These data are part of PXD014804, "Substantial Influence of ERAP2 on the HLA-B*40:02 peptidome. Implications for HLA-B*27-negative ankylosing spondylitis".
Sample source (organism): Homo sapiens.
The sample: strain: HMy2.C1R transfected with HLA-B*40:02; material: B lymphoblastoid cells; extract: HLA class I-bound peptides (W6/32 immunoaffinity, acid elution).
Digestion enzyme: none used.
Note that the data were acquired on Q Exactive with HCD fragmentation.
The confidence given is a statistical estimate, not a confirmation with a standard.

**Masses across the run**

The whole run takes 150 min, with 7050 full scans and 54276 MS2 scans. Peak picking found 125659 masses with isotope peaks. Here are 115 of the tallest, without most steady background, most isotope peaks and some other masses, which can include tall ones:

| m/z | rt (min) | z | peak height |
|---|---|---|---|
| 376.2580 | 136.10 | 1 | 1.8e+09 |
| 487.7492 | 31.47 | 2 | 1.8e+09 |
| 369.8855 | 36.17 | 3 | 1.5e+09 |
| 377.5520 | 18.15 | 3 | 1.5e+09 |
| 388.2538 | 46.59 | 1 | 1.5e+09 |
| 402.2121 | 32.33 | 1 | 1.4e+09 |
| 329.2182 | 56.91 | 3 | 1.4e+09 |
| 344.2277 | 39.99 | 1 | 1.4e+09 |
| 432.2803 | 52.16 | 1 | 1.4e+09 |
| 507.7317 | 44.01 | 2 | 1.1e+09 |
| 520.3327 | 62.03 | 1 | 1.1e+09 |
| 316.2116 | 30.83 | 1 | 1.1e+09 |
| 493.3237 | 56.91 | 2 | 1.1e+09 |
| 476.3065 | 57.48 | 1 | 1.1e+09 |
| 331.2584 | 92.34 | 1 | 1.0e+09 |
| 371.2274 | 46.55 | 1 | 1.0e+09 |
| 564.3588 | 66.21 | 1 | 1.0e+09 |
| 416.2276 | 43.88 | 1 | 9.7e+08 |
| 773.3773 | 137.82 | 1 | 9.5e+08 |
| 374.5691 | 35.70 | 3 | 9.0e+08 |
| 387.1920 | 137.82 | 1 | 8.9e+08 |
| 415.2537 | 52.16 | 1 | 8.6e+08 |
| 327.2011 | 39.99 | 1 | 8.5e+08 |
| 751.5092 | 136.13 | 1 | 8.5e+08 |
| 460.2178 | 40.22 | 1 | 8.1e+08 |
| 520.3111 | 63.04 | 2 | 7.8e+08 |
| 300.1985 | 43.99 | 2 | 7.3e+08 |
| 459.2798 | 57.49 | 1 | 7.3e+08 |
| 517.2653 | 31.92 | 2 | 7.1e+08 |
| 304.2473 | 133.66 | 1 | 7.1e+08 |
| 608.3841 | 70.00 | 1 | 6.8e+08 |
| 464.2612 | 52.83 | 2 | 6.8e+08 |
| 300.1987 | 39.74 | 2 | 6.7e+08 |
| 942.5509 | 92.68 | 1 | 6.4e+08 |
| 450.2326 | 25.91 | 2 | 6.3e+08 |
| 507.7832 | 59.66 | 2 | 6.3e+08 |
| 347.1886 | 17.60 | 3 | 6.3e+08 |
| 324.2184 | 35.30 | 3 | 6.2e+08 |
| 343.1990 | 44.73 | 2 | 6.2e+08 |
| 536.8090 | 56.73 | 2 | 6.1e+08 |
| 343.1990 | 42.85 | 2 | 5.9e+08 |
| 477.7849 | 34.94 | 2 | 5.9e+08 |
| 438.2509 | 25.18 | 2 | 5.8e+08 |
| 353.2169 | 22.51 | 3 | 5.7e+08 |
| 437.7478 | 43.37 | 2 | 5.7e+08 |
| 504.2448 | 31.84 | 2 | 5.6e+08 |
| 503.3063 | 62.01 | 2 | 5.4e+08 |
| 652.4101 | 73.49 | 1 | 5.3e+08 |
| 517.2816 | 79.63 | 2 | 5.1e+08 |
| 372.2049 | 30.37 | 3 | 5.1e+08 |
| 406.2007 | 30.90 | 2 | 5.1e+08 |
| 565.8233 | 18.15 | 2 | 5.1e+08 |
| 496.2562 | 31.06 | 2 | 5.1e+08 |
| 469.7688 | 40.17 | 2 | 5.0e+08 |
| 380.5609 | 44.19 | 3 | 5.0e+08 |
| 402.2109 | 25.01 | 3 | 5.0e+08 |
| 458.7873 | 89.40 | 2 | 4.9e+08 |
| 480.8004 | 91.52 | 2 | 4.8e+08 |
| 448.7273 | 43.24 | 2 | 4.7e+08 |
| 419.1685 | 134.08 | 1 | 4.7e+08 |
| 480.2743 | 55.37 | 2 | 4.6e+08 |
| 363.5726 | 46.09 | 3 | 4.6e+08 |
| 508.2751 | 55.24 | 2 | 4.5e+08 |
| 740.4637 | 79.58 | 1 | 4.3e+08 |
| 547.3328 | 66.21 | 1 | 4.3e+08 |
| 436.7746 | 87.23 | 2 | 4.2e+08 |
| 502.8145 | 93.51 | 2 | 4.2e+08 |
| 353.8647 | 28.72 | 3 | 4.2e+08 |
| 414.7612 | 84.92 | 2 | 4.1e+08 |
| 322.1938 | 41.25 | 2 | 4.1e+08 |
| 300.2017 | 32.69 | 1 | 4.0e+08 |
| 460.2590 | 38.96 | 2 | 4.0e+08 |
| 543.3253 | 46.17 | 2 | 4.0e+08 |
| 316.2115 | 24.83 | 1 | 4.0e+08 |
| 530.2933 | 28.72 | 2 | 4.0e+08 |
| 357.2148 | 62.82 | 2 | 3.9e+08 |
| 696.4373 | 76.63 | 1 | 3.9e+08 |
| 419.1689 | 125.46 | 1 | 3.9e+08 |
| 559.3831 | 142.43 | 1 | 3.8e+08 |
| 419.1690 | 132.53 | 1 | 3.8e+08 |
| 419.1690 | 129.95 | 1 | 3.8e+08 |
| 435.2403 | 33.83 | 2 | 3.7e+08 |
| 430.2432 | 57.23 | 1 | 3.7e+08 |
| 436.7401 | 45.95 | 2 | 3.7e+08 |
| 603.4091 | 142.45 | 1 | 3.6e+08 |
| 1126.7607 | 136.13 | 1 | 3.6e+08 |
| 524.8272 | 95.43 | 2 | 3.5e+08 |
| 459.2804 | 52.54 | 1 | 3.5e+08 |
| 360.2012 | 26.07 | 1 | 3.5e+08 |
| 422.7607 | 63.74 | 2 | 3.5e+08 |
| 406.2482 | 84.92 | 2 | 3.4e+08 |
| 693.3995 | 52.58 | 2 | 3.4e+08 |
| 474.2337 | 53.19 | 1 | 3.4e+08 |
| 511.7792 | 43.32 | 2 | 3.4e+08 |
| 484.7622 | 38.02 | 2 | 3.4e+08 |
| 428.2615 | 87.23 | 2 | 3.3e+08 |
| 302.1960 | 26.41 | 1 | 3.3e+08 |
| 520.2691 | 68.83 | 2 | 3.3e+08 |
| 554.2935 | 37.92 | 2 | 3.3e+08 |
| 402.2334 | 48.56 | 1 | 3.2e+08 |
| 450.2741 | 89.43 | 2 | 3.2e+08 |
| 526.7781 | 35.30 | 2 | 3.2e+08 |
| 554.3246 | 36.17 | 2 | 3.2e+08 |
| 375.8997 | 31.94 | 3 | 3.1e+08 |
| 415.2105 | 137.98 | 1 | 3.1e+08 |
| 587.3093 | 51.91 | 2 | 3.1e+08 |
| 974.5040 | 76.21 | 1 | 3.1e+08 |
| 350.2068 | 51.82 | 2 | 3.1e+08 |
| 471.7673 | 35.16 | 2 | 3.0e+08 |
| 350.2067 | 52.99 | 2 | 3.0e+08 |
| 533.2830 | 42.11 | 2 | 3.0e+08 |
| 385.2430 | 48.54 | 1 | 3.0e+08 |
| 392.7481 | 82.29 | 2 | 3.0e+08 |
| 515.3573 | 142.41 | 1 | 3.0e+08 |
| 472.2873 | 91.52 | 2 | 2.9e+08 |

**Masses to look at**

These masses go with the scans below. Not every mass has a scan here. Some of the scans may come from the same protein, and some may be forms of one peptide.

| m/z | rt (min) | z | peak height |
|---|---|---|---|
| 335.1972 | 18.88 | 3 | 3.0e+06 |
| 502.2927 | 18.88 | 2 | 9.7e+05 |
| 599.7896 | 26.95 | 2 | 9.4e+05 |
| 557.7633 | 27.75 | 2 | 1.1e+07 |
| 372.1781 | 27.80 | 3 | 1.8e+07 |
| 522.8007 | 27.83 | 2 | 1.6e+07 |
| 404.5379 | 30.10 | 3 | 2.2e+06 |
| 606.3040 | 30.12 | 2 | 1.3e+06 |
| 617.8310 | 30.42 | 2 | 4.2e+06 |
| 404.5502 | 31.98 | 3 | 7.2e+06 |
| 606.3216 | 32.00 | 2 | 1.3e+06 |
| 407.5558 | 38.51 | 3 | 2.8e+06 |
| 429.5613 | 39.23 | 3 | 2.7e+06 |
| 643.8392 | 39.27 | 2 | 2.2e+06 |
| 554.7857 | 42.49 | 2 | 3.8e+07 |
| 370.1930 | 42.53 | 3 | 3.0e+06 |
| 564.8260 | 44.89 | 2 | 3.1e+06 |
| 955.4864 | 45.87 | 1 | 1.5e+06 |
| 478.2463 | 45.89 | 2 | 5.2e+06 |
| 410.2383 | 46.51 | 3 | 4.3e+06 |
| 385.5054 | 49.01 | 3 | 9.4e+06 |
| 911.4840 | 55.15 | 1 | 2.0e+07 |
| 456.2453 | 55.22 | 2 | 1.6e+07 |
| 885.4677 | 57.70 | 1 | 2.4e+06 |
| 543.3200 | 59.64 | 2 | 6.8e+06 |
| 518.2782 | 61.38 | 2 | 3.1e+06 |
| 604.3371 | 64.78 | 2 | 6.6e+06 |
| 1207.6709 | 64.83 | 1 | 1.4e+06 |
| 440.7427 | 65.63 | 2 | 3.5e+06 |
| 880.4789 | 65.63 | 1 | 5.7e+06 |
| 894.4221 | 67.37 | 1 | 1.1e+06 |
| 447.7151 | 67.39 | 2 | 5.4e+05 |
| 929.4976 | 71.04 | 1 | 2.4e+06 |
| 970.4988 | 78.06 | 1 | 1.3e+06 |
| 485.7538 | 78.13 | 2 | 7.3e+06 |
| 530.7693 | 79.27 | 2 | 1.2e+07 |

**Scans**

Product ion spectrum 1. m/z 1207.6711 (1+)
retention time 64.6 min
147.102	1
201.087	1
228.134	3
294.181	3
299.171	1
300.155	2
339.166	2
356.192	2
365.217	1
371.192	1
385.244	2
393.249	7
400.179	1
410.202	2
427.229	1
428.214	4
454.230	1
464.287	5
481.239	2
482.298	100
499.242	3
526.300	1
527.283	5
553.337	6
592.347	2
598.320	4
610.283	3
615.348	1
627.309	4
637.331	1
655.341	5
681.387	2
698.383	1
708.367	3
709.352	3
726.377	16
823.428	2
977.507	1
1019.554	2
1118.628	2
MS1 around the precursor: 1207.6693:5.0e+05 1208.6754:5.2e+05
Marked peaks: 385.24 (y4), 482.30 (y5), 553.34 (y6), 681.39 (y7), 201.09 (b2), 300.16 (b3), 428.21 (b4), 527.28 (b5), 655.34 (b6), 726.38 (b7), 823.43 (b8), 1019.55 (b10), 1118.63 (b11), 637.33 (b6-H2O), 708.37 (b7-H2O), 709.35 (b7-NH3), 698.38 (a7), 228.13 (internal-VQ), 294.18 (internal-PPV), 299.17 (internal-VQA), 356.19 (internal-QVQ), 365.22 (internal-APPV), 393.25 (internal-PPVV), 427.23 (internal-QVQA)
Match: AEVQVQAPPVVA
Posterior probability: 0.99

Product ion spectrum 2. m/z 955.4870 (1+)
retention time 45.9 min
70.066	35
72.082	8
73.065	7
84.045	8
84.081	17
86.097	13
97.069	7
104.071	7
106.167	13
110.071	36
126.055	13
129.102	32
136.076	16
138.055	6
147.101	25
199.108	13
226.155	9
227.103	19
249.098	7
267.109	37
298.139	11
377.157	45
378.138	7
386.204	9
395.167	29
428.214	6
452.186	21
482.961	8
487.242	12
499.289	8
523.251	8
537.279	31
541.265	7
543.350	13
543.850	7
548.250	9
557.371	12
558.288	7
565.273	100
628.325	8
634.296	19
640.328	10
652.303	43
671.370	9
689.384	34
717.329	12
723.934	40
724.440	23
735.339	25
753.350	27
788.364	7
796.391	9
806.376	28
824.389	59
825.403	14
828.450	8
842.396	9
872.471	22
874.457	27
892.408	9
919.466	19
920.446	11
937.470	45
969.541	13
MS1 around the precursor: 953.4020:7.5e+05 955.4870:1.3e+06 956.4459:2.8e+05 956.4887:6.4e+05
Marked peaks: 689.38 (y7), 267.11 (b2), 395.17 (b3), 452.19 (b4), 565.27 (b5), 652.30 (b6), 753.35 (b7), 824.39 (b8), 671.37 (y7-H2O), 548.25 (b5-NH3), 634.30 (b6-H2O), 735.34 (b7-H2O), 806.38 (b8-H2O), 537.28 (a5), 796.39 (a8), 937.47 (parent-H2O), 386.20 (internal-QGLS), 428.21 (internal-EQGL), 84.05 (immonium E-H2O), 86.10 (immonium L/I), 110.07 (immonium H)
Match: HEQGLSTAL
Posterior probability: 0.99

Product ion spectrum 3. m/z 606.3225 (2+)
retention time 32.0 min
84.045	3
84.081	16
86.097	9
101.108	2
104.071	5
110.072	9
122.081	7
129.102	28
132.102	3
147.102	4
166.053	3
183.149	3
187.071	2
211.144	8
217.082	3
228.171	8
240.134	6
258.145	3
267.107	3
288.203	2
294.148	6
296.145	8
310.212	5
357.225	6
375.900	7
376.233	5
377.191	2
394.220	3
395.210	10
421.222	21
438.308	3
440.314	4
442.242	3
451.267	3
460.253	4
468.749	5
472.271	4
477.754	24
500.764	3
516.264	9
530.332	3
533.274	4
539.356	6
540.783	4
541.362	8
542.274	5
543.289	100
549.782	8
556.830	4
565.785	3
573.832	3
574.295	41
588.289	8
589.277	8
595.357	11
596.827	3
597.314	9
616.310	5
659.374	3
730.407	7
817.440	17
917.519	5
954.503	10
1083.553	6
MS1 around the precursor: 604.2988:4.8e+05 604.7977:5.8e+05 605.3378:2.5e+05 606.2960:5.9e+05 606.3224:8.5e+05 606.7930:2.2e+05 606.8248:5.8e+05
Marked peaks: 132.10 (y1), 288.20 (y2), 530.33 (y4), 659.37 (y5), 730.41 (y6), 817.44 (y7), 954.50 (y8), 477.75 (y8 2+), 1083.55 (y9), 542.27 (y9 2+), 258.15 (b2), 395.21 (b3), 540.78 (b9 2+), 468.75 (y8-H2O 2+), 533.27 (y9-H2O 2+), 240.13 (b2-H2O), 377.19 (b3-H2O), 101.11 (a1), 597.31 (parent-H2O 2+), 84.05 (immonium E-H2O), 84.08 (immonium K-NH3), 86.10 (immonium L/I), 110.07 (immonium H)
Match: KEHSAELERL
Posterior probability: 0.99

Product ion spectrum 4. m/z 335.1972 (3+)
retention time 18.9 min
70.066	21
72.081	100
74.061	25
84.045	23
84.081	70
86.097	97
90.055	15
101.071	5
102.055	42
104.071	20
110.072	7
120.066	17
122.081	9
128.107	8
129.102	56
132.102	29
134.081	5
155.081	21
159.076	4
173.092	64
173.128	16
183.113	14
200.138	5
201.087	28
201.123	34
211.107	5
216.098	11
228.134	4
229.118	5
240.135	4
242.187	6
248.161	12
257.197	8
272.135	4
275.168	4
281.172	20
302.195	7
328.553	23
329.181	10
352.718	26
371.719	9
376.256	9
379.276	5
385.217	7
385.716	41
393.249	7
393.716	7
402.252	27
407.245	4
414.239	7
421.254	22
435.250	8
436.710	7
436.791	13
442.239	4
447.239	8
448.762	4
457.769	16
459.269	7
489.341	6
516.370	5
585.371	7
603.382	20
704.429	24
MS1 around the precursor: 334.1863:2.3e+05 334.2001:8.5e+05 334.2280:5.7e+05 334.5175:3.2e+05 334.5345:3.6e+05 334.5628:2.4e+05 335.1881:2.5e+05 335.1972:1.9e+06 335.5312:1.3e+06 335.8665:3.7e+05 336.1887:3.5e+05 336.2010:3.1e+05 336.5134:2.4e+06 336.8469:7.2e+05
Marked peaks: 120.07 (y1), 248.16 (y2), 376.26 (y3), 489.34 (y4), 603.38 (y5), 302.20 (y5 2+), 704.43 (y6), 352.72 (y6 2+), 402.25 (y7 2+), 201.09 (b2), 102.06 (y1-H2O), 585.37 (y5-H2O), 393.25 (y7-H2O 2+), 457.77 (y8-H2O 2+), 173.09 (a2), 173.13 (internal-VT-CO), 183.11 (internal-VT-H2O), 200.14 (internal-NI-CO), 201.12 (internal-VT), 211.11 (internal-EV-H2O), 216.10 (internal-TN), 228.13 (internal-NI), 229.12 (internal-EV), 242.19 (internal-IK), 257.20 (internal-KK), 329.18 (internal-TNI), 72.08 (immonium V), 74.06 (immonium T), 84.05 (immonium E-H2O), 84.08 (immonium K-NH3), 86.10 (immonium L/I)
Match: AEVTNIKKT
Posterior probability: 0.99

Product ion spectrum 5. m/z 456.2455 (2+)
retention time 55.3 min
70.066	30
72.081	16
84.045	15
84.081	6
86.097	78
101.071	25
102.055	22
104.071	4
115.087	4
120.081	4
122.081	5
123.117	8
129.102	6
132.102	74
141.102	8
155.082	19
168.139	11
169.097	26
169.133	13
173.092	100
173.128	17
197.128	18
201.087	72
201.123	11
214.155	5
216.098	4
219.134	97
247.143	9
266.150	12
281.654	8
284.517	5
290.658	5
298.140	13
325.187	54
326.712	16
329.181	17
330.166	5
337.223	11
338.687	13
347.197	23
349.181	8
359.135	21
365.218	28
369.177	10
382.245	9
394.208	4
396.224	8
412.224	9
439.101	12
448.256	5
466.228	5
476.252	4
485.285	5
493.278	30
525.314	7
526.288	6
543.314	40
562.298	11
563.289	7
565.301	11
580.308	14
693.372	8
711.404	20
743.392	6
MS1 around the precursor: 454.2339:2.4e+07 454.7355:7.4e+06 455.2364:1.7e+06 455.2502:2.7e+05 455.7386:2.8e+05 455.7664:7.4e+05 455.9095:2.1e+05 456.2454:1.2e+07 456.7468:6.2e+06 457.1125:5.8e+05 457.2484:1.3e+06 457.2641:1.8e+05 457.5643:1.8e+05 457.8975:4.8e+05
Marked peaks: 132.10 (y1), 219.13 (y2), 347.20 (y3), 543.31 (y5), 711.40 (y7), 201.09 (b2), 298.14 (b3), 369.18 (b4), 466.23 (b5), 565.30 (b6), 201.12 (y2-H2O), 329.18 (y3-H2O), 330.17 (y3-NH3), 526.29 (y5-NH3), 173.09 (a2), 141.10 (internal-PA-CO), 169.10 (internal-PA), 169.13 (internal-PV-CO), 197.13 (internal-PV), 216.10 (internal-QS), 266.15 (internal-PAP), 325.19 (internal-PVQ), 365.22 (internal-PAPV), 396.22 (internal-APVQ), 493.28 (internal-PAPVQ), 580.31 (internal-PAPVQS), 70.07 (immonium P), 72.08 (immonium V), 84.05 (immonium E-H2O), 86.10 (immonium L/I), 101.07 (immonium Q), 102.06 (immonium E)
Match: AEPAPVQSL
Posterior probability: 0.99

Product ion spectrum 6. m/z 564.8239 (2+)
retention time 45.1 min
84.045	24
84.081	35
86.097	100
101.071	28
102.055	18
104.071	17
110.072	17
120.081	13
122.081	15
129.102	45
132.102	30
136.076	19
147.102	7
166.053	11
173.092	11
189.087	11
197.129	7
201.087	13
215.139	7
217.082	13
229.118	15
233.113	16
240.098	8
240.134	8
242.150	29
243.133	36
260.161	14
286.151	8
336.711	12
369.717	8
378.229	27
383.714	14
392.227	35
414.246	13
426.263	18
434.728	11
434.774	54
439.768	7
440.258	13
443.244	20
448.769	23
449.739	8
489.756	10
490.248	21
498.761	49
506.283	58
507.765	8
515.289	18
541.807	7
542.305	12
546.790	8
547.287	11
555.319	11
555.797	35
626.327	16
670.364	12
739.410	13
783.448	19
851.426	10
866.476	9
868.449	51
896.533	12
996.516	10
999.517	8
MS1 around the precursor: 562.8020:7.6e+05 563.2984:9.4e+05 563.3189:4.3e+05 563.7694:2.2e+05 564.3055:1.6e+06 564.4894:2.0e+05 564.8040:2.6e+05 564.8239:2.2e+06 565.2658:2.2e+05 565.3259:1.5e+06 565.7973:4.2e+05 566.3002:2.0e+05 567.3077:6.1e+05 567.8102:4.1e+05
Marked peaks: 233.11 (y2), 286.15 (b2), 414.25 (b3), 542.31 (b4), 670.36 (b5), 783.45 (b6), 392.23 (b6 2+), 896.53 (b7), 448.77 (b7 2+), 506.28 (b8 2+), 383.71 (b6-NH3 2+), 439.77 (b7-H2O 2+), 440.26 (b7-NH3 2+), 84.05 (immonium E-H2O), 84.08 (immonium K-NH3), 86.10 (immonium L/I), 101.07 (immonium Q), 102.06 (immonium E)
Match: REKQQLLDV
Posterior probability: 0.95
Probably co-isolated: KERPDLEQL (2+, m/z 564.31): 132.10 (y1), 260.16 (y2), 626.33 (b5), 739.41 (b6), 868.45 (b7), 996.52 (b8), 999.52 (y8)

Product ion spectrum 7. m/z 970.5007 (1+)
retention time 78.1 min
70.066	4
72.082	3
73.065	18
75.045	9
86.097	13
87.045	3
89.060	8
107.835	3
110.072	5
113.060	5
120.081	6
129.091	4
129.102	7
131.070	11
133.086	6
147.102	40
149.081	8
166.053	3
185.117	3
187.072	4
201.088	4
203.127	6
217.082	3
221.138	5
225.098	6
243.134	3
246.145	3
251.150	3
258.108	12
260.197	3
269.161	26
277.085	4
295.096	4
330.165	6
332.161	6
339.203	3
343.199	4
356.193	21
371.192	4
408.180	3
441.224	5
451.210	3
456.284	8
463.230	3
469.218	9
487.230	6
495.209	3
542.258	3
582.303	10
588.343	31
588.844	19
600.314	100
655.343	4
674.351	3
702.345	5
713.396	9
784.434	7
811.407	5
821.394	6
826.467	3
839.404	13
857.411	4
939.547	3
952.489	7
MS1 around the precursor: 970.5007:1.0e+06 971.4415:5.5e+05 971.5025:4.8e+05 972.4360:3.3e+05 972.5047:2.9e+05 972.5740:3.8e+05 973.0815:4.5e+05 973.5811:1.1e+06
Marked peaks: 269.16 (y2), 356.19 (y3), 600.31 (y5), 713.40 (y6), 784.43 (y7), 187.07 (b2), 258.11 (b3), 371.19 (b4), 702.35 (b7), 839.40 (b8), 251.15 (y2-H2O), 582.30 (y5-H2O), 821.39 (b8-H2O), 343.20 (a4), 674.35 (a7), 811.41 (a8), 952.49 (parent-H2O), 201.09 (internal-EA), 225.10 (internal-SH), 332.16 (internal-PFS), 469.22 (internal-PFSH), 70.07 (immonium P), 86.10 (immonium L/I), 110.07 (immonium H), 120.08 (immonium F)
Match: GEALPFSHL
Posterior probability: 0.99

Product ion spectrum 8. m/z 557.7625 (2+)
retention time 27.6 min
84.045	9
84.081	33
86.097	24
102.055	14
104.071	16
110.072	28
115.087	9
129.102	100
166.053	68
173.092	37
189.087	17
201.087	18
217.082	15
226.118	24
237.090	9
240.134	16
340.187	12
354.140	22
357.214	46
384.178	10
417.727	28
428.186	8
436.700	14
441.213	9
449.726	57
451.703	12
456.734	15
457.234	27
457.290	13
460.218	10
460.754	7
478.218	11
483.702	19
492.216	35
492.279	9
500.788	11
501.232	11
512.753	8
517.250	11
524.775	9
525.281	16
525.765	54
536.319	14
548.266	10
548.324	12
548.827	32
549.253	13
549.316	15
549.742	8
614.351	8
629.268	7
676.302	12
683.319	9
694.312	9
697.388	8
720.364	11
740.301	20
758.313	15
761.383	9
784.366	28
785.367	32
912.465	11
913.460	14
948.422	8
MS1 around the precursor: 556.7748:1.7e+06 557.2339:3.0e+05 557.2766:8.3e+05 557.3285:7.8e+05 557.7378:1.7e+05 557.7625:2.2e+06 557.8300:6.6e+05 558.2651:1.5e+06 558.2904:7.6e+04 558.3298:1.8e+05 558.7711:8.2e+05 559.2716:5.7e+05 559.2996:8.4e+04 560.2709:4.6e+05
Marked peaks: 357.21 (y3), 614.35 (y5), 761.38 (y6), 449.73 (y7 2+), 217.08 (b2), 354.14 (b3), 629.27 (b5), 758.31 (b6), 428.19 (b7 2+), 492.22 (b8 2+), 340.19 (y3-NH3), 697.39 (y6-CH4SO), 417.73 (y7-CH4SO 2+), 441.21 (y7-NH3 2+), 694.31 (b6-CH4SO), 740.30 (b6-H2O), 483.70 (b8-NH3 2+), 189.09 (a2), 525.77 (parent-CH4SO 2+), 549.25 (parent-NH3 2+), 84.05 (immonium E-H2O), 84.08 (immonium K-NH3), 86.10 (immonium L/I), 102.06 (immonium E), 110.07 (immonium H)
Match: SEHM[+15.9949]KEPQL
Posterior probability: 0.99

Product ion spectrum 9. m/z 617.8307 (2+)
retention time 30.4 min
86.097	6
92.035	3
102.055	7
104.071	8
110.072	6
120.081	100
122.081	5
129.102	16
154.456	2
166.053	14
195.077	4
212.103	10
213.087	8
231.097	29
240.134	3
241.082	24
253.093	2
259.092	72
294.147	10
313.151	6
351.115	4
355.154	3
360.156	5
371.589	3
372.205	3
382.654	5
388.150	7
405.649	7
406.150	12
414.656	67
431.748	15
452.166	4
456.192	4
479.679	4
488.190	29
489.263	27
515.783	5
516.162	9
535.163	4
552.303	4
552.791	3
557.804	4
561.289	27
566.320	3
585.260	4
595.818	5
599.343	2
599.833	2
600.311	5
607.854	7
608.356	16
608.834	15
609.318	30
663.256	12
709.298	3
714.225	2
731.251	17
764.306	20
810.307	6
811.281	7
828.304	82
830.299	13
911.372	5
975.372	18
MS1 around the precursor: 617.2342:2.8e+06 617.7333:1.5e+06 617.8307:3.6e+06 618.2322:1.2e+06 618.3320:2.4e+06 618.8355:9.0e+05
Marked peaks: 431.75 (y7 2+), 489.26 (y8 2+), 240.13 (b2-H2O), 608.83 (parent-H2O 2+), 609.32 (parent-NH3 2+), 86.10 (immonium L/I), 102.06 (immonium E)
Match: KEDRGRPYTL
Posterior probability: 0.60
Not ruled out: other 0.40

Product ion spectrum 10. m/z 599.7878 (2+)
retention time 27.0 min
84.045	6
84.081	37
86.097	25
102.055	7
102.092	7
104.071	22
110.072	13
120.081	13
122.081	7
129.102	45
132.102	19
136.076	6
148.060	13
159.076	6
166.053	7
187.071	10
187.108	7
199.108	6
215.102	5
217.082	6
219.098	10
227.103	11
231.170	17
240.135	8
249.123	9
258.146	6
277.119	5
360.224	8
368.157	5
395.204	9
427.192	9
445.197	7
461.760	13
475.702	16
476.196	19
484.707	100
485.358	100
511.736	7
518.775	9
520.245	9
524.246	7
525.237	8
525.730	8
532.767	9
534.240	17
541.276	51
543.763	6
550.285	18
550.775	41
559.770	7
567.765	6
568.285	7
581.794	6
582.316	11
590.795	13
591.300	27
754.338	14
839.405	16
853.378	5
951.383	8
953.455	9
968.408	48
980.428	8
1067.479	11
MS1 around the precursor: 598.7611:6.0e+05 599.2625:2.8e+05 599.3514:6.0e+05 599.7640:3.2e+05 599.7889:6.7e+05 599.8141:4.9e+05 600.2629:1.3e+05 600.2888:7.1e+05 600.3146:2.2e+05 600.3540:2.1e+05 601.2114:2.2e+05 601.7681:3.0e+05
Marked peaks: 132.10 (y1), 231.17 (y2), 258.15 (b2), 395.20 (b3), 524.25 (b4), 853.38 (b7), 427.19 (b7 2+), 968.41 (b8), 484.71 (b8 2+), 1067.48 (b9), 534.24 (b9 2+), 240.14 (b2-H2O), 368.16 (b6-NH3 2+), 951.38 (b8-NH3), 475.70 (b8-H2O 2+), 476.20 (b8-NH3 2+), 525.24 (b9-H2O 2+), 525.73 (b9-NH3 2+), 84.05 (immonium E-H2O), 84.08 (immonium K-NH3), 86.10 (immonium L/I), 102.06 (immonium E), 110.07 (immonium H)
Match: KEHENNTDVL
Posterior probability: 0.99

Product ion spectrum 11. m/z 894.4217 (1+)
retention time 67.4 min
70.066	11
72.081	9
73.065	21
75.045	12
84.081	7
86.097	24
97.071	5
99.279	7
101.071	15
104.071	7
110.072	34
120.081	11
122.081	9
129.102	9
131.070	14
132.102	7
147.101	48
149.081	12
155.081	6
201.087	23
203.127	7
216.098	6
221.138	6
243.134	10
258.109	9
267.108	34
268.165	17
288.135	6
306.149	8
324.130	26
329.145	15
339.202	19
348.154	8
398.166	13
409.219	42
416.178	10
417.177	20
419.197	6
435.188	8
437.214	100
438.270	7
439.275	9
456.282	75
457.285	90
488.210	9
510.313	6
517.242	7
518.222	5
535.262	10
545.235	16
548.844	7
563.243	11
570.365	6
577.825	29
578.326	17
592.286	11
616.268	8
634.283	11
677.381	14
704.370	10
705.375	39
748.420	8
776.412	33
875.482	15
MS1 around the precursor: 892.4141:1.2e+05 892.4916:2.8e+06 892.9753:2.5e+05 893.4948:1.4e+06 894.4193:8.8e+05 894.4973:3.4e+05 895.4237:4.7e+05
Marked peaks: 132.10 (y1), 201.09 (b2), 329.15 (b3), 416.18 (b4), 563.24 (b5), 634.28 (b6), 243.13 (y2-H2O), 398.17 (b4-H2O), 545.24 (b5-H2O), 616.27 (b6-H2O), 86.10 (immonium L/I), 101.07 (immonium Q), 120.08 (immonium F)
Match: AEQSFAEL
Posterior probability: 0.90

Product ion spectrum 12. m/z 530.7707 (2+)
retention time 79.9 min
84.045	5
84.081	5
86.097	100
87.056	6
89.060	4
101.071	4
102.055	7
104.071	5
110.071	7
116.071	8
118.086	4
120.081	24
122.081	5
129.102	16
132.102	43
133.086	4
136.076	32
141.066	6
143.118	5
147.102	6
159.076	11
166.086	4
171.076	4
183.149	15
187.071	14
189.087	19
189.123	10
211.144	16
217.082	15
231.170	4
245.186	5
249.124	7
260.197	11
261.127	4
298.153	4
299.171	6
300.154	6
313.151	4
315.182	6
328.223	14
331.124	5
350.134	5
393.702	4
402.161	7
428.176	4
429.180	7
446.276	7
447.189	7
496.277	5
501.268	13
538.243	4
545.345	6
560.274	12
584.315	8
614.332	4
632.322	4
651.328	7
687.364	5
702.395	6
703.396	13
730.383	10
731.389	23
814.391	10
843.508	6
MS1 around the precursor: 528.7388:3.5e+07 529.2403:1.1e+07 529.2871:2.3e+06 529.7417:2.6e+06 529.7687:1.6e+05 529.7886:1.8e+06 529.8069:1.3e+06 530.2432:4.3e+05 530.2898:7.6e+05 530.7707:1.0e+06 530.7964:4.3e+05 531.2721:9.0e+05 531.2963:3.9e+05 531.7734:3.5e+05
Marked peaks: 132.10 (y1), 189.12 (y2), 501.27 (y5), 187.07 (b2), 300.15 (b3), 447.19 (b4), 560.27 (b5), 299.17 (y3-H2O), 429.18 (b4-H2O), 496.28 (b5-CH4SO), 159.08 (a2), 313.15 (internal-PSQ), 84.05 (immonium E-H2O), 86.10 (immonium L/I), 101.07 (immonium Q), 102.06 (immonium E)
Match: GELM[+15.9949]LPSQGL
Posterior probability: 0.99

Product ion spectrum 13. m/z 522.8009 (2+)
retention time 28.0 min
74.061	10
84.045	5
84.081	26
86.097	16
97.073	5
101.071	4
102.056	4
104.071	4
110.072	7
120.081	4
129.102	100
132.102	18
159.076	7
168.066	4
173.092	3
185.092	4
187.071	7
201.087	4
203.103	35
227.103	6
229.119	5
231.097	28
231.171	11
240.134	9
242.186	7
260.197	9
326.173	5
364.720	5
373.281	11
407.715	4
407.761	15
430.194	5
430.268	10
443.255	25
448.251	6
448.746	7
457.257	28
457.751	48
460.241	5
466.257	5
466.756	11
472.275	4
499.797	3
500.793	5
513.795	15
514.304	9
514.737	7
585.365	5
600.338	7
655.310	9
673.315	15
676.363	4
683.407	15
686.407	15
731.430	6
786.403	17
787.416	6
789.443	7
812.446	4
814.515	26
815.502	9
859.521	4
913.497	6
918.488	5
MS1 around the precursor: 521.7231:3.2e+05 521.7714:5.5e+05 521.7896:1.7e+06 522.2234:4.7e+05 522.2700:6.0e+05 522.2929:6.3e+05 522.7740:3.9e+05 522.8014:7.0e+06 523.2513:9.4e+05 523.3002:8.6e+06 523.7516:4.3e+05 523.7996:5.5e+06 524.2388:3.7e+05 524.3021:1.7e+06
Marked peaks: 132.10 (y1), 231.17 (y2), 457.26 (y4), 585.37 (y5), 686.41 (y6), 814.52 (y7), 407.76 (y7 2+), 472.28 (y8 2+), 231.10 (b2), 460.24 (b4), 407.72 (b7 2+), 913.50 (b8), 448.25 (b8-H2O 2+), 448.75 (b8-NH3 2+), 74.06 (a1), 203.10 (a2), 513.80 (parent-H2O 2+), 326.17 (internal-PEV), 84.05 (immonium E-H2O), 84.08 (immonium K-NH3), 86.10 (immonium L/I), 102.06 (immonium E)
Match: TEKTKPEVL
Posterior probability: 0.99

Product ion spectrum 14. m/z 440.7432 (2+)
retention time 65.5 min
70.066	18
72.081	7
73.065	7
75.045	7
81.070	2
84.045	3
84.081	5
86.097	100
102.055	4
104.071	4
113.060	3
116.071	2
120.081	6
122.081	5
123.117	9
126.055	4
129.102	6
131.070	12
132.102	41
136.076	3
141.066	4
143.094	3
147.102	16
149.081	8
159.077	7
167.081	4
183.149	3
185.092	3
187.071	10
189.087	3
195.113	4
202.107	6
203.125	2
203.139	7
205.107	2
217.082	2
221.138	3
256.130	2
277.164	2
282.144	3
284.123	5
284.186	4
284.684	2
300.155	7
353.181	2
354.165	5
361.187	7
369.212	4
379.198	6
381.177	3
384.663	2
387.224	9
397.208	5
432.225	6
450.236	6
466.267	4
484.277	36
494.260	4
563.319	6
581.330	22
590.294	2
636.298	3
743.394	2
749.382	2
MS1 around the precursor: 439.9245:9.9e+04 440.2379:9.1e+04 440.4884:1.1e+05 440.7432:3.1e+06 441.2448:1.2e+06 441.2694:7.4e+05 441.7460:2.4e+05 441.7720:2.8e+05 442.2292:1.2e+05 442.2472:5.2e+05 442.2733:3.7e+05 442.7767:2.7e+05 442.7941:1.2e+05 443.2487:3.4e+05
Marked peaks: 132.10 (y1), 203.14 (y2), 387.22 (y4), 484.28 (y5), 581.33 (y6), 187.07 (b2), 300.16 (b3), 397.21 (b4), 494.26 (b5), 749.38 (b8), 369.21 (y4-H2O), 466.27 (y5-H2O), 563.32 (y6-H2O), 282.14 (b3-H2O), 379.20 (b4-H2O), 159.08 (a2), 432.23 (parent-NH3 2+), 167.08 (internal-PS-H2O), 185.09 (internal-PS), 195.11 (internal-PP), 256.13 (internal-PSA), 353.18 (internal-PPSA), 450.24 (internal-PPPSA), 70.07 (immonium P), 86.10 (immonium L/I)
Match: ADLPPPSAL
Posterior probability: 0.99

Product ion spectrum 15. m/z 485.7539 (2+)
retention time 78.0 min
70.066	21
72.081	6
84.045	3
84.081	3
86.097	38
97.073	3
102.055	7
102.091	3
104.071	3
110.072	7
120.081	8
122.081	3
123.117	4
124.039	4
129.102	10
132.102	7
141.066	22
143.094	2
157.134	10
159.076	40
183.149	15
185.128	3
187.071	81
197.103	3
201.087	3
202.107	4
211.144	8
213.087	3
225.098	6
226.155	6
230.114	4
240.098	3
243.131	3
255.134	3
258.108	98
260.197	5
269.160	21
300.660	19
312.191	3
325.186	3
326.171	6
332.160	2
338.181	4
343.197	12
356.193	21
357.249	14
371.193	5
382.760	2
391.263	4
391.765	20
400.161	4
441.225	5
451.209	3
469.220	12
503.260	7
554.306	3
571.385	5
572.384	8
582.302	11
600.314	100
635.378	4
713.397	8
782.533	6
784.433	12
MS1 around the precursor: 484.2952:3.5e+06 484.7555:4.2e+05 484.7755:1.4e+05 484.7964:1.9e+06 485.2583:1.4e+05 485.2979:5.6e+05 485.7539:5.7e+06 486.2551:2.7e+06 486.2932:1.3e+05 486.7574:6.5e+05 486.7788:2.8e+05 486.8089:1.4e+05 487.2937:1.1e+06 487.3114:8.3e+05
Same neutral mass as scan 7, at another charge and at about the same time. The peaks in common include that scan's b2, b3, b4, y2, y3, y5, y6 and y7.
Marked peaks: 132.10 (y1), 269.16 (y2), 356.19 (y3), 503.26 (y4), 600.31 (y5), 300.66 (y5 2+), 713.40 (y6), 784.43 (y7), 187.07 (b2), 258.11 (b3), 371.19 (b4), 338.18 (y3-H2O), 243.13 (y4-H2O 2+), 582.30 (y5-H2O), 240.10 (b3-H2O), 159.08 (a2), 230.11 (a3), 343.20 (a4), 157.13 (internal-AL-CO), 183.15 (internal-LP-CO), 185.13 (internal-AL), 197.10 (internal-SH-CO), 201.09 (internal-EA), 211.14 (internal-LP), 225.10 (internal-SH), 332.16 (internal-PFS), 469.22 (internal-PFSH), 70.07 (immonium P), 84.05 (immonium E-H2O), 86.10 (immonium L/I), 102.06 (immonium E), 110.07 (immonium H), 120.08 (immonium F)
Match: GEALPFSHL
Posterior probability: 0.99

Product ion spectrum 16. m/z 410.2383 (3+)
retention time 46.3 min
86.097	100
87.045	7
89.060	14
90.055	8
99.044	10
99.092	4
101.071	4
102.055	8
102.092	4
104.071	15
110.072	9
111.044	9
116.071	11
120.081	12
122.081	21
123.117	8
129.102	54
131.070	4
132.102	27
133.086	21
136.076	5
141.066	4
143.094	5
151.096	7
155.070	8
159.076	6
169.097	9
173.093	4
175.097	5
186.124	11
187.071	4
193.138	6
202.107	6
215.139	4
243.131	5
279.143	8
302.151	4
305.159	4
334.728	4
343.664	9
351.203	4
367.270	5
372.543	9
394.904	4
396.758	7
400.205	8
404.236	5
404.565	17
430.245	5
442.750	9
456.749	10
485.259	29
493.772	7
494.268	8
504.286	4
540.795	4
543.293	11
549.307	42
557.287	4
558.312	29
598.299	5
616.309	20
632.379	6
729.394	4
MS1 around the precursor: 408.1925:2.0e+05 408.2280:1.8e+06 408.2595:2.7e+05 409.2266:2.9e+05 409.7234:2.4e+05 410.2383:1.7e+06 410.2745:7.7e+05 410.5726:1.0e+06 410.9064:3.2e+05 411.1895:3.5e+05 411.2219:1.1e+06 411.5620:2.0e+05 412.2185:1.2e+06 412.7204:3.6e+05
Marked peaks: 132.10 (y1), 279.14 (b4 2+), 343.66 (b5 2+), 400.21 (b6 2+), 456.75 (b7 2+), 485.26 (b8 2+), 549.31 (b9 2+), 540.80 (b9-NH3 2+), 404.24 (parent-H2O 3+), 404.57 (parent-NH3 3+), 86.10 (immonium L/I), 102.06 (immonium E)
Match: RERDELIGKL
Posterior probability: 0.99

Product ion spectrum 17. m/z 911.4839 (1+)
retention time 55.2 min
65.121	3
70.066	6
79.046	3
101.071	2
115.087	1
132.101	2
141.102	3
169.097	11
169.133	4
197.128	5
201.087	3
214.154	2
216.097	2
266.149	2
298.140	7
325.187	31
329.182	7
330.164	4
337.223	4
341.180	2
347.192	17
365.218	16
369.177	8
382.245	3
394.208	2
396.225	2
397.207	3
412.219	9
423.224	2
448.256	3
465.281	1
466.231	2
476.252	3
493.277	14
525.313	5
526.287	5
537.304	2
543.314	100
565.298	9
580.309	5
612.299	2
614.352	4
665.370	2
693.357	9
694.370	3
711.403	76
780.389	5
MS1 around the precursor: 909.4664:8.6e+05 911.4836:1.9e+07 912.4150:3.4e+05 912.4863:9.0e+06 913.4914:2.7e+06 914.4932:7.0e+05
Same neutral mass as scan 5, at another charge and at about the same time. The peaks in common include that scan's b3, b4, b5, b6, y1, y3, y5 and y7.
Marked peaks: 132.10 (y1), 347.19 (y3), 543.31 (y5), 614.35 (y6), 711.40 (y7), 201.09 (b2), 298.14 (b3), 369.18 (b4), 466.23 (b5), 565.30 (b6), 693.36 (b7), 780.39 (b8), 329.18 (y3-H2O), 526.29 (y5-NH3), 694.37 (y7-NH3), 341.18 (a4), 537.30 (a6), 141.10 (internal-PA-CO), 169.10 (internal-PA), 169.13 (internal-PV-CO), 197.13 (internal-PV), 216.10 (internal-QS), 266.15 (internal-PAP), 325.19 (internal-PVQ), 365.22 (internal-PAPV), 396.23 (internal-APVQ), 412.22 (internal-PVQS), 493.28 (internal-PAPVQ), 580.31 (internal-PAPVQS), 70.07 (immonium P), 101.07 (immonium Q)
Match: AEPAPVQSL
Posterior probability: 0.99

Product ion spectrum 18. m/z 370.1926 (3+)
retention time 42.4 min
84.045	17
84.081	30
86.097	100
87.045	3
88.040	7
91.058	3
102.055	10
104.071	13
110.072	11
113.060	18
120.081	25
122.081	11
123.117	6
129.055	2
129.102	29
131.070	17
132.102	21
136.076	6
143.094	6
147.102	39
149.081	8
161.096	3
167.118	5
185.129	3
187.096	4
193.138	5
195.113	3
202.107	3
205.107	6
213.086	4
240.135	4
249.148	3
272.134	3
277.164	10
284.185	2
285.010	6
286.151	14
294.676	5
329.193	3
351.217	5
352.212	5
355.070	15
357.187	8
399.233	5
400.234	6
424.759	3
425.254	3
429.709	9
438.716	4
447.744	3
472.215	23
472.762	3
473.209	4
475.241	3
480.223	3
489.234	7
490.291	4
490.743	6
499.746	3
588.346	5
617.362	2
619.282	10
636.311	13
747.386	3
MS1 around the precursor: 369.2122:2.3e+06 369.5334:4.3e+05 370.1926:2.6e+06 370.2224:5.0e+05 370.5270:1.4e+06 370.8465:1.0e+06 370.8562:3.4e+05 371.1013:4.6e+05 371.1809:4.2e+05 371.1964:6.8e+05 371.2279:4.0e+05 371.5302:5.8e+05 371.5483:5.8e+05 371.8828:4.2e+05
Marked peaks: 132.10 (y1), 490.29 (y4), 286.15 (b2), 357.19 (b3), 472.22 (b4), 619.28 (b5), 747.39 (b6), 438.72 (b7 2+), 489.23 (b8 2+), 429.71 (b7-H2O 2+), 329.19 (a3), 84.05 (immonium E-H2O), 84.08 (immonium K-NH3), 86.10 (immonium L/I), 88.04 (immonium D), 102.06 (immonium E), 120.08 (immonium F)
Match: READFKETL
Posterior probability: 0.99

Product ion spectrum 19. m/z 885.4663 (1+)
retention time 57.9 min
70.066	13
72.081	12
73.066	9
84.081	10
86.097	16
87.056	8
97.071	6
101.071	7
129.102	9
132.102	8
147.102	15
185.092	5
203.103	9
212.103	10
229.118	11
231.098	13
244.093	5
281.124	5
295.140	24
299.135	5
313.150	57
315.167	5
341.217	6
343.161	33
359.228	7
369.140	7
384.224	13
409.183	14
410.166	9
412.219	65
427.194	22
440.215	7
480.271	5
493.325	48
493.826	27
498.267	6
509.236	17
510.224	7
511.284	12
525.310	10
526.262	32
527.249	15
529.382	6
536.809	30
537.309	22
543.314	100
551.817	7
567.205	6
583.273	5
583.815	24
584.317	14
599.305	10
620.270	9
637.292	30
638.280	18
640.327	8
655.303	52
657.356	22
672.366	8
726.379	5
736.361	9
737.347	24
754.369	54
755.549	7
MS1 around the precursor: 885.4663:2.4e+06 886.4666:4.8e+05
Marked peaks: 132.10 (y1), 359.23 (y3), 543.31 (y5), 657.36 (y6), 229.12 (b2), 343.16 (b3), 440.22 (b4), 527.25 (b5), 655.30 (b6), 754.37 (b7), 341.22 (y3-H2O), 640.33 (y6-NH3), 509.24 (b5-H2O), 510.22 (b5-NH3), 637.29 (b6-H2O), 638.28 (b6-NH3), 736.36 (b7-H2O), 737.35 (b7-NH3), 315.17 (a3), 412.22 (a4), 726.38 (a7), 185.09 (internal-PS), 212.10 (internal-NP), 244.09 (internal-EN), 281.12 (internal-NPS-H2O), 295.14 (internal-PSQ-H2O), 299.14 (internal-NPS), 313.15 (internal-PSQ), 427.19 (internal-NPSQ), 70.07 (immonium P), 72.08 (immonium V), 86.10 (immonium L/I), 87.06 (immonium N), 101.07 (immonium Q)
Match: VENPSQVL
Posterior probability: 0.99

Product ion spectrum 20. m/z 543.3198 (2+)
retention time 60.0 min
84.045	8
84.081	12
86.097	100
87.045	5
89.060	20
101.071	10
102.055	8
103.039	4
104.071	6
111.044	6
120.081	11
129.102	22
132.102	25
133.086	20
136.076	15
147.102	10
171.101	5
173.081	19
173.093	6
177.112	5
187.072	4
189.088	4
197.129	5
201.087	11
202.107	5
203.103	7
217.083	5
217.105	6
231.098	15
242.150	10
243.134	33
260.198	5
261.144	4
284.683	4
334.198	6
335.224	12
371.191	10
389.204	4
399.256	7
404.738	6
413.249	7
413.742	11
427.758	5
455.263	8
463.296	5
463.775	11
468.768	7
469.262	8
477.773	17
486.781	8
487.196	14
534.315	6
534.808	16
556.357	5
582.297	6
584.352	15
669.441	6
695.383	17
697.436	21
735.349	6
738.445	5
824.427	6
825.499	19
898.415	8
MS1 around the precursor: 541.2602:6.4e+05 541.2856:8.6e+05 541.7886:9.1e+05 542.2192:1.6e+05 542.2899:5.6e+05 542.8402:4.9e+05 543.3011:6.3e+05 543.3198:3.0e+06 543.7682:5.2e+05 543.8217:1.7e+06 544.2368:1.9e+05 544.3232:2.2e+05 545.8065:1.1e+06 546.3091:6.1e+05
Marked peaks: 132.10 (y1), 261.14 (y2), 389.20 (y3), 584.35 (b5), 697.44 (b6), 825.50 (b7), 413.25 (b7 2+), 477.77 (b8 2+), 243.13 (y2-H2O), 371.19 (y3-H2O), 404.74 (b7-NH3 2+), 468.77 (b8-H2O 2+), 469.26 (b8-NH3 2+), 556.36 (a5), 669.44 (a6), 534.32 (parent-H2O 2+), 534.81 (parent-NH3 2+), 242.15 (internal-LQ), 84.05 (immonium E-H2O), 84.08 (immonium K-NH3), 86.10 (immonium L/I), 101.07 (immonium Q), 102.06 (immonium E)
Match: REKGILQEL
Posterior probability: 0.75
Not ruled out: RGIASVLQEL 0.20
More than one peptide fits the precursor and some of the fragments.

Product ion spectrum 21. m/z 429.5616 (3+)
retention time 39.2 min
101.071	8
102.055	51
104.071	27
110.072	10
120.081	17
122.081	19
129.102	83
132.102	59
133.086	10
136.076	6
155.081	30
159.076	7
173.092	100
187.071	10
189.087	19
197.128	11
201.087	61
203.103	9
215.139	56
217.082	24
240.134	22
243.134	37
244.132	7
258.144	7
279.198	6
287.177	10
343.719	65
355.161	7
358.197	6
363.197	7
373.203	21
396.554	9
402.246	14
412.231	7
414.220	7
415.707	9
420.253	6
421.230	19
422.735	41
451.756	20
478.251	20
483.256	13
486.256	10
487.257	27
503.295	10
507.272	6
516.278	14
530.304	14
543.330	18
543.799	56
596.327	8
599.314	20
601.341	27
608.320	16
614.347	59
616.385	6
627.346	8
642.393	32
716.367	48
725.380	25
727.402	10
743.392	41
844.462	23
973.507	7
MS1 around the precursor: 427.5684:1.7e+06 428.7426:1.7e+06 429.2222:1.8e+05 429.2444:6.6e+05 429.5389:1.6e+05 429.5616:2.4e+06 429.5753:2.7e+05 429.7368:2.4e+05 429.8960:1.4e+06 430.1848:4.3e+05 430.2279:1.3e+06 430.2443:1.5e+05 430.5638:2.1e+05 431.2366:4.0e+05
Marked peaks: 132.10 (y1), 402.25 (y3), 530.30 (y4), 601.34 (y5), 716.37 (y6), 844.46 (y7), 422.74 (y7 2+), 973.51 (y8), 487.26 (y8 2+), 543.80 (y9 2+), 608.32 (y10 2+), 201.09 (b2), 414.22 (y7-NH3 2+), 478.25 (y8-H2O 2+), 599.31 (y10-H2O 2+), 173.09 (a2), 486.26 (internal-LEKD), 101.07 (immonium Q), 102.06 (immonium E)
Match: AELEKDAQNRL
Posterior probability: 0.99

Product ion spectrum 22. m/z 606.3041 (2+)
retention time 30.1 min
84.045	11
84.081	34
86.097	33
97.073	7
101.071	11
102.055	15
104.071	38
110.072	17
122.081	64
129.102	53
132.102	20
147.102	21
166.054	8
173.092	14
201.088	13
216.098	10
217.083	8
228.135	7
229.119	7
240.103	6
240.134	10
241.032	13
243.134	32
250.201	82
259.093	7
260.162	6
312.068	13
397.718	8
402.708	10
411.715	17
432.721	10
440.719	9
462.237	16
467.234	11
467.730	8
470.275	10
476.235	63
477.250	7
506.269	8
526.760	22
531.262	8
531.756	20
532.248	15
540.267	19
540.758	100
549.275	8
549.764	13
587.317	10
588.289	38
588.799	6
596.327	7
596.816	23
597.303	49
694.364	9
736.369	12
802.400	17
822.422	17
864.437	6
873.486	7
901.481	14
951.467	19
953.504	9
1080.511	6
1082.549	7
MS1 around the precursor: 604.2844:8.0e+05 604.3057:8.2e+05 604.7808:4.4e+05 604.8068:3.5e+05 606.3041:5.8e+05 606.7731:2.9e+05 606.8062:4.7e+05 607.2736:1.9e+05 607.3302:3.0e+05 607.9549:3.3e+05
Marked peaks: 132.10 (y1), 506.27 (y8 2+), 201.09 (b2), 470.28 (b4), 694.36 (b6), 822.42 (b7), 411.72 (b7 2+), 951.47 (b8), 476.24 (b8 2+), 1080.51 (b9), 540.76 (b9 2+), 243.13 (y2-H2O), 440.72 (y7-H2O 2+), 402.71 (b7-H2O 2+), 467.23 (b8-H2O 2+), 531.76 (b9-H2O 2+), 532.25 (b9-NH3 2+), 173.09 (a2), 597.30 (parent-H2O 2+), 216.10 (internal-SQ), 259.09 (internal-EE), 84.05 (immonium E-H2O), 86.10 (immonium L/I), 101.07 (immonium Q), 102.06 (immonium E), 110.07 (immonium H)
Match: AELRHSQEEL
Posterior probability: 0.99

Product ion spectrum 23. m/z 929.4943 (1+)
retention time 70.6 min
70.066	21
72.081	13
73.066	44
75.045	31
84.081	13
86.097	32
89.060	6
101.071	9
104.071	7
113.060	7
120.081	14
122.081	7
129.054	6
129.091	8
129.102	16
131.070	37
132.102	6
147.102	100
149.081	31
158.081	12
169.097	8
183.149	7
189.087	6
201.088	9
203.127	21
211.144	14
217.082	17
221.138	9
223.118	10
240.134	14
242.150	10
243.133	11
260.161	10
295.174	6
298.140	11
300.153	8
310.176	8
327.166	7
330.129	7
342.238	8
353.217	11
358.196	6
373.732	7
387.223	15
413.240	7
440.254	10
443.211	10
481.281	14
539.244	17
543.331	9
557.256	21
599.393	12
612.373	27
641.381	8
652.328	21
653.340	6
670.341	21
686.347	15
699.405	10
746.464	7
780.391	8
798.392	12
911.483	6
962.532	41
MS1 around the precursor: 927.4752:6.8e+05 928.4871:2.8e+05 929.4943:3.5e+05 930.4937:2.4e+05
Marked peaks: 132.10 (y1), 260.16 (y2), 612.37 (y6), 699.41 (y7), 557.26 (b6), 670.34 (b7), 242.15 (y2-H2O), 539.24 (b6-H2O), 652.33 (b7-H2O), 780.39 (b8-H2O), 911.48 (parent-H2O), 240.13 (internal-PAA), 327.17 (internal-SPAA), 353.22 (internal-PAAL), 481.28 (internal-PAALQ), 70.07 (immonium P), 86.10 (immonium L/I), 101.07 (immonium Q)
Match: TESPAALQL
Posterior probability: 0.99

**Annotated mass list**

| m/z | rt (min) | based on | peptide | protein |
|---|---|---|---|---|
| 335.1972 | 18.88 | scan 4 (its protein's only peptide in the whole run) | AEVTNIKKT | COPS7B (rests on one peptide) |
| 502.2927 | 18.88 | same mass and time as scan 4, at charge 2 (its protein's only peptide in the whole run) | AEVTNIKKT | COPS7B (rests on one peptide) |
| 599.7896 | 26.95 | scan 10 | KEHENNTDVL | KIF20B |
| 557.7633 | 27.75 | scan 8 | SEHM[+15.9949]KEPQL | CEP164 |
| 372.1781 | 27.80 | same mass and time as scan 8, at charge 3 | SEHM[+15.9949]KEPQL | CEP164 |
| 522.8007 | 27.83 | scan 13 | TEKTKPEVL | FILIP1 |
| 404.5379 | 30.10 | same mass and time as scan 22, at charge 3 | AELRHSQEEL | EDC4 |
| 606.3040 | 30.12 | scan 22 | AELRHSQEEL | EDC4 |
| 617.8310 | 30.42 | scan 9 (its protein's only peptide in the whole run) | KEDRGRPYTL (uncertain) | SPOUT1, if the peptide is right (rests on one peptide) |
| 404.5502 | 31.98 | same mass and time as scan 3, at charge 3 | KEHSAELERL | CEP164 |
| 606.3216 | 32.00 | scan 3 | KEHSAELERL | CEP164 |
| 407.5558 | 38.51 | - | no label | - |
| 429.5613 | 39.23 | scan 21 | AELEKDAQNRL | QRICH1 |
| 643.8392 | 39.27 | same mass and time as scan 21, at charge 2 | AELEKDAQNRL | QRICH1 |
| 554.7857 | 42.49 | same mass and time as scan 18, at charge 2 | READFKETL | KIF20B |
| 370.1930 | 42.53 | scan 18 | READFKETL | KIF20B |
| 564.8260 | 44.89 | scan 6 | REKQQLLDV | CEP164 |
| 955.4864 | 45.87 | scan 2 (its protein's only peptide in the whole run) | HEQGLSTAL | RBM17 (rests on one peptide) |
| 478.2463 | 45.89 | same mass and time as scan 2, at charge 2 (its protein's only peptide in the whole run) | HEQGLSTAL | RBM17 (rests on one peptide) |
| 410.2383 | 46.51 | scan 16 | RERDELIGKL | FILIP1 |
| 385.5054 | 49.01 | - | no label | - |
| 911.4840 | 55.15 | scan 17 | AEPAPVQSL | MANEAL |
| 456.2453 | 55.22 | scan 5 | AEPAPVQSL | MANEAL |
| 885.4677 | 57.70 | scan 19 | VENPSQVL | NUP155 |
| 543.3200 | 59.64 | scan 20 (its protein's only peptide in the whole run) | REKGILQEL (uncertain) | PPP1R10, if the peptide is right (rests on one peptide) |
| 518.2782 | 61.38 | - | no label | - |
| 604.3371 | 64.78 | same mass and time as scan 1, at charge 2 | AEVQVQAPPVVA | OXA1L |
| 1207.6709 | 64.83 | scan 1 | AEVQVQAPPVVA | OXA1L |
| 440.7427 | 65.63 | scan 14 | ADLPPPSAL | NFE2L1 |
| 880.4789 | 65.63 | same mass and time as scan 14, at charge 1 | ADLPPPSAL | NFE2L1 |
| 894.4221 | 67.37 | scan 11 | AEQSFAEL | OXA1L |
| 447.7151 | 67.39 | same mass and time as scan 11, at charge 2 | AEQSFAEL | OXA1L |
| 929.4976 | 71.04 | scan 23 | TESPAALQL | STOM |
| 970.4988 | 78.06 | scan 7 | GEALPFSHL | AIFM2 |
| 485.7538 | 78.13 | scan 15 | GEALPFSHL | AIFM2 |
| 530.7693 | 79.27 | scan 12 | GELM[+15.9949]LPSQGL | CEP164 |

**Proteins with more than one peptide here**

- Scans 1 and 11: 2 peptides of Mitochondrial inner membrane protein OXA1L (OXA1L, Q15070). These scans cover residues 72-83 and 107-114 of its 435 residues.
- Scans 3, 6, 8 and 12: 4 peptides of Centrosomal protein of 164 kDa (CEP164, Q9UPV0). These scans cover residues 180-189, 389-397, 768-777 and 954-962 of its 1460 residues.
- Scans 10 and 18: 2 peptides of Kinesin-like protein KIF20B (KIF20B, Q96Q89). These scans cover residues 616-624 and 1429-1438 of its 1820 residues.
- Scans 13 and 16: 2 peptides of Filamin-A-interacting protein 1 (FILIP1, Q7Z7B0). These scans cover residues 103-111 and 570-579 of its 1213 residues.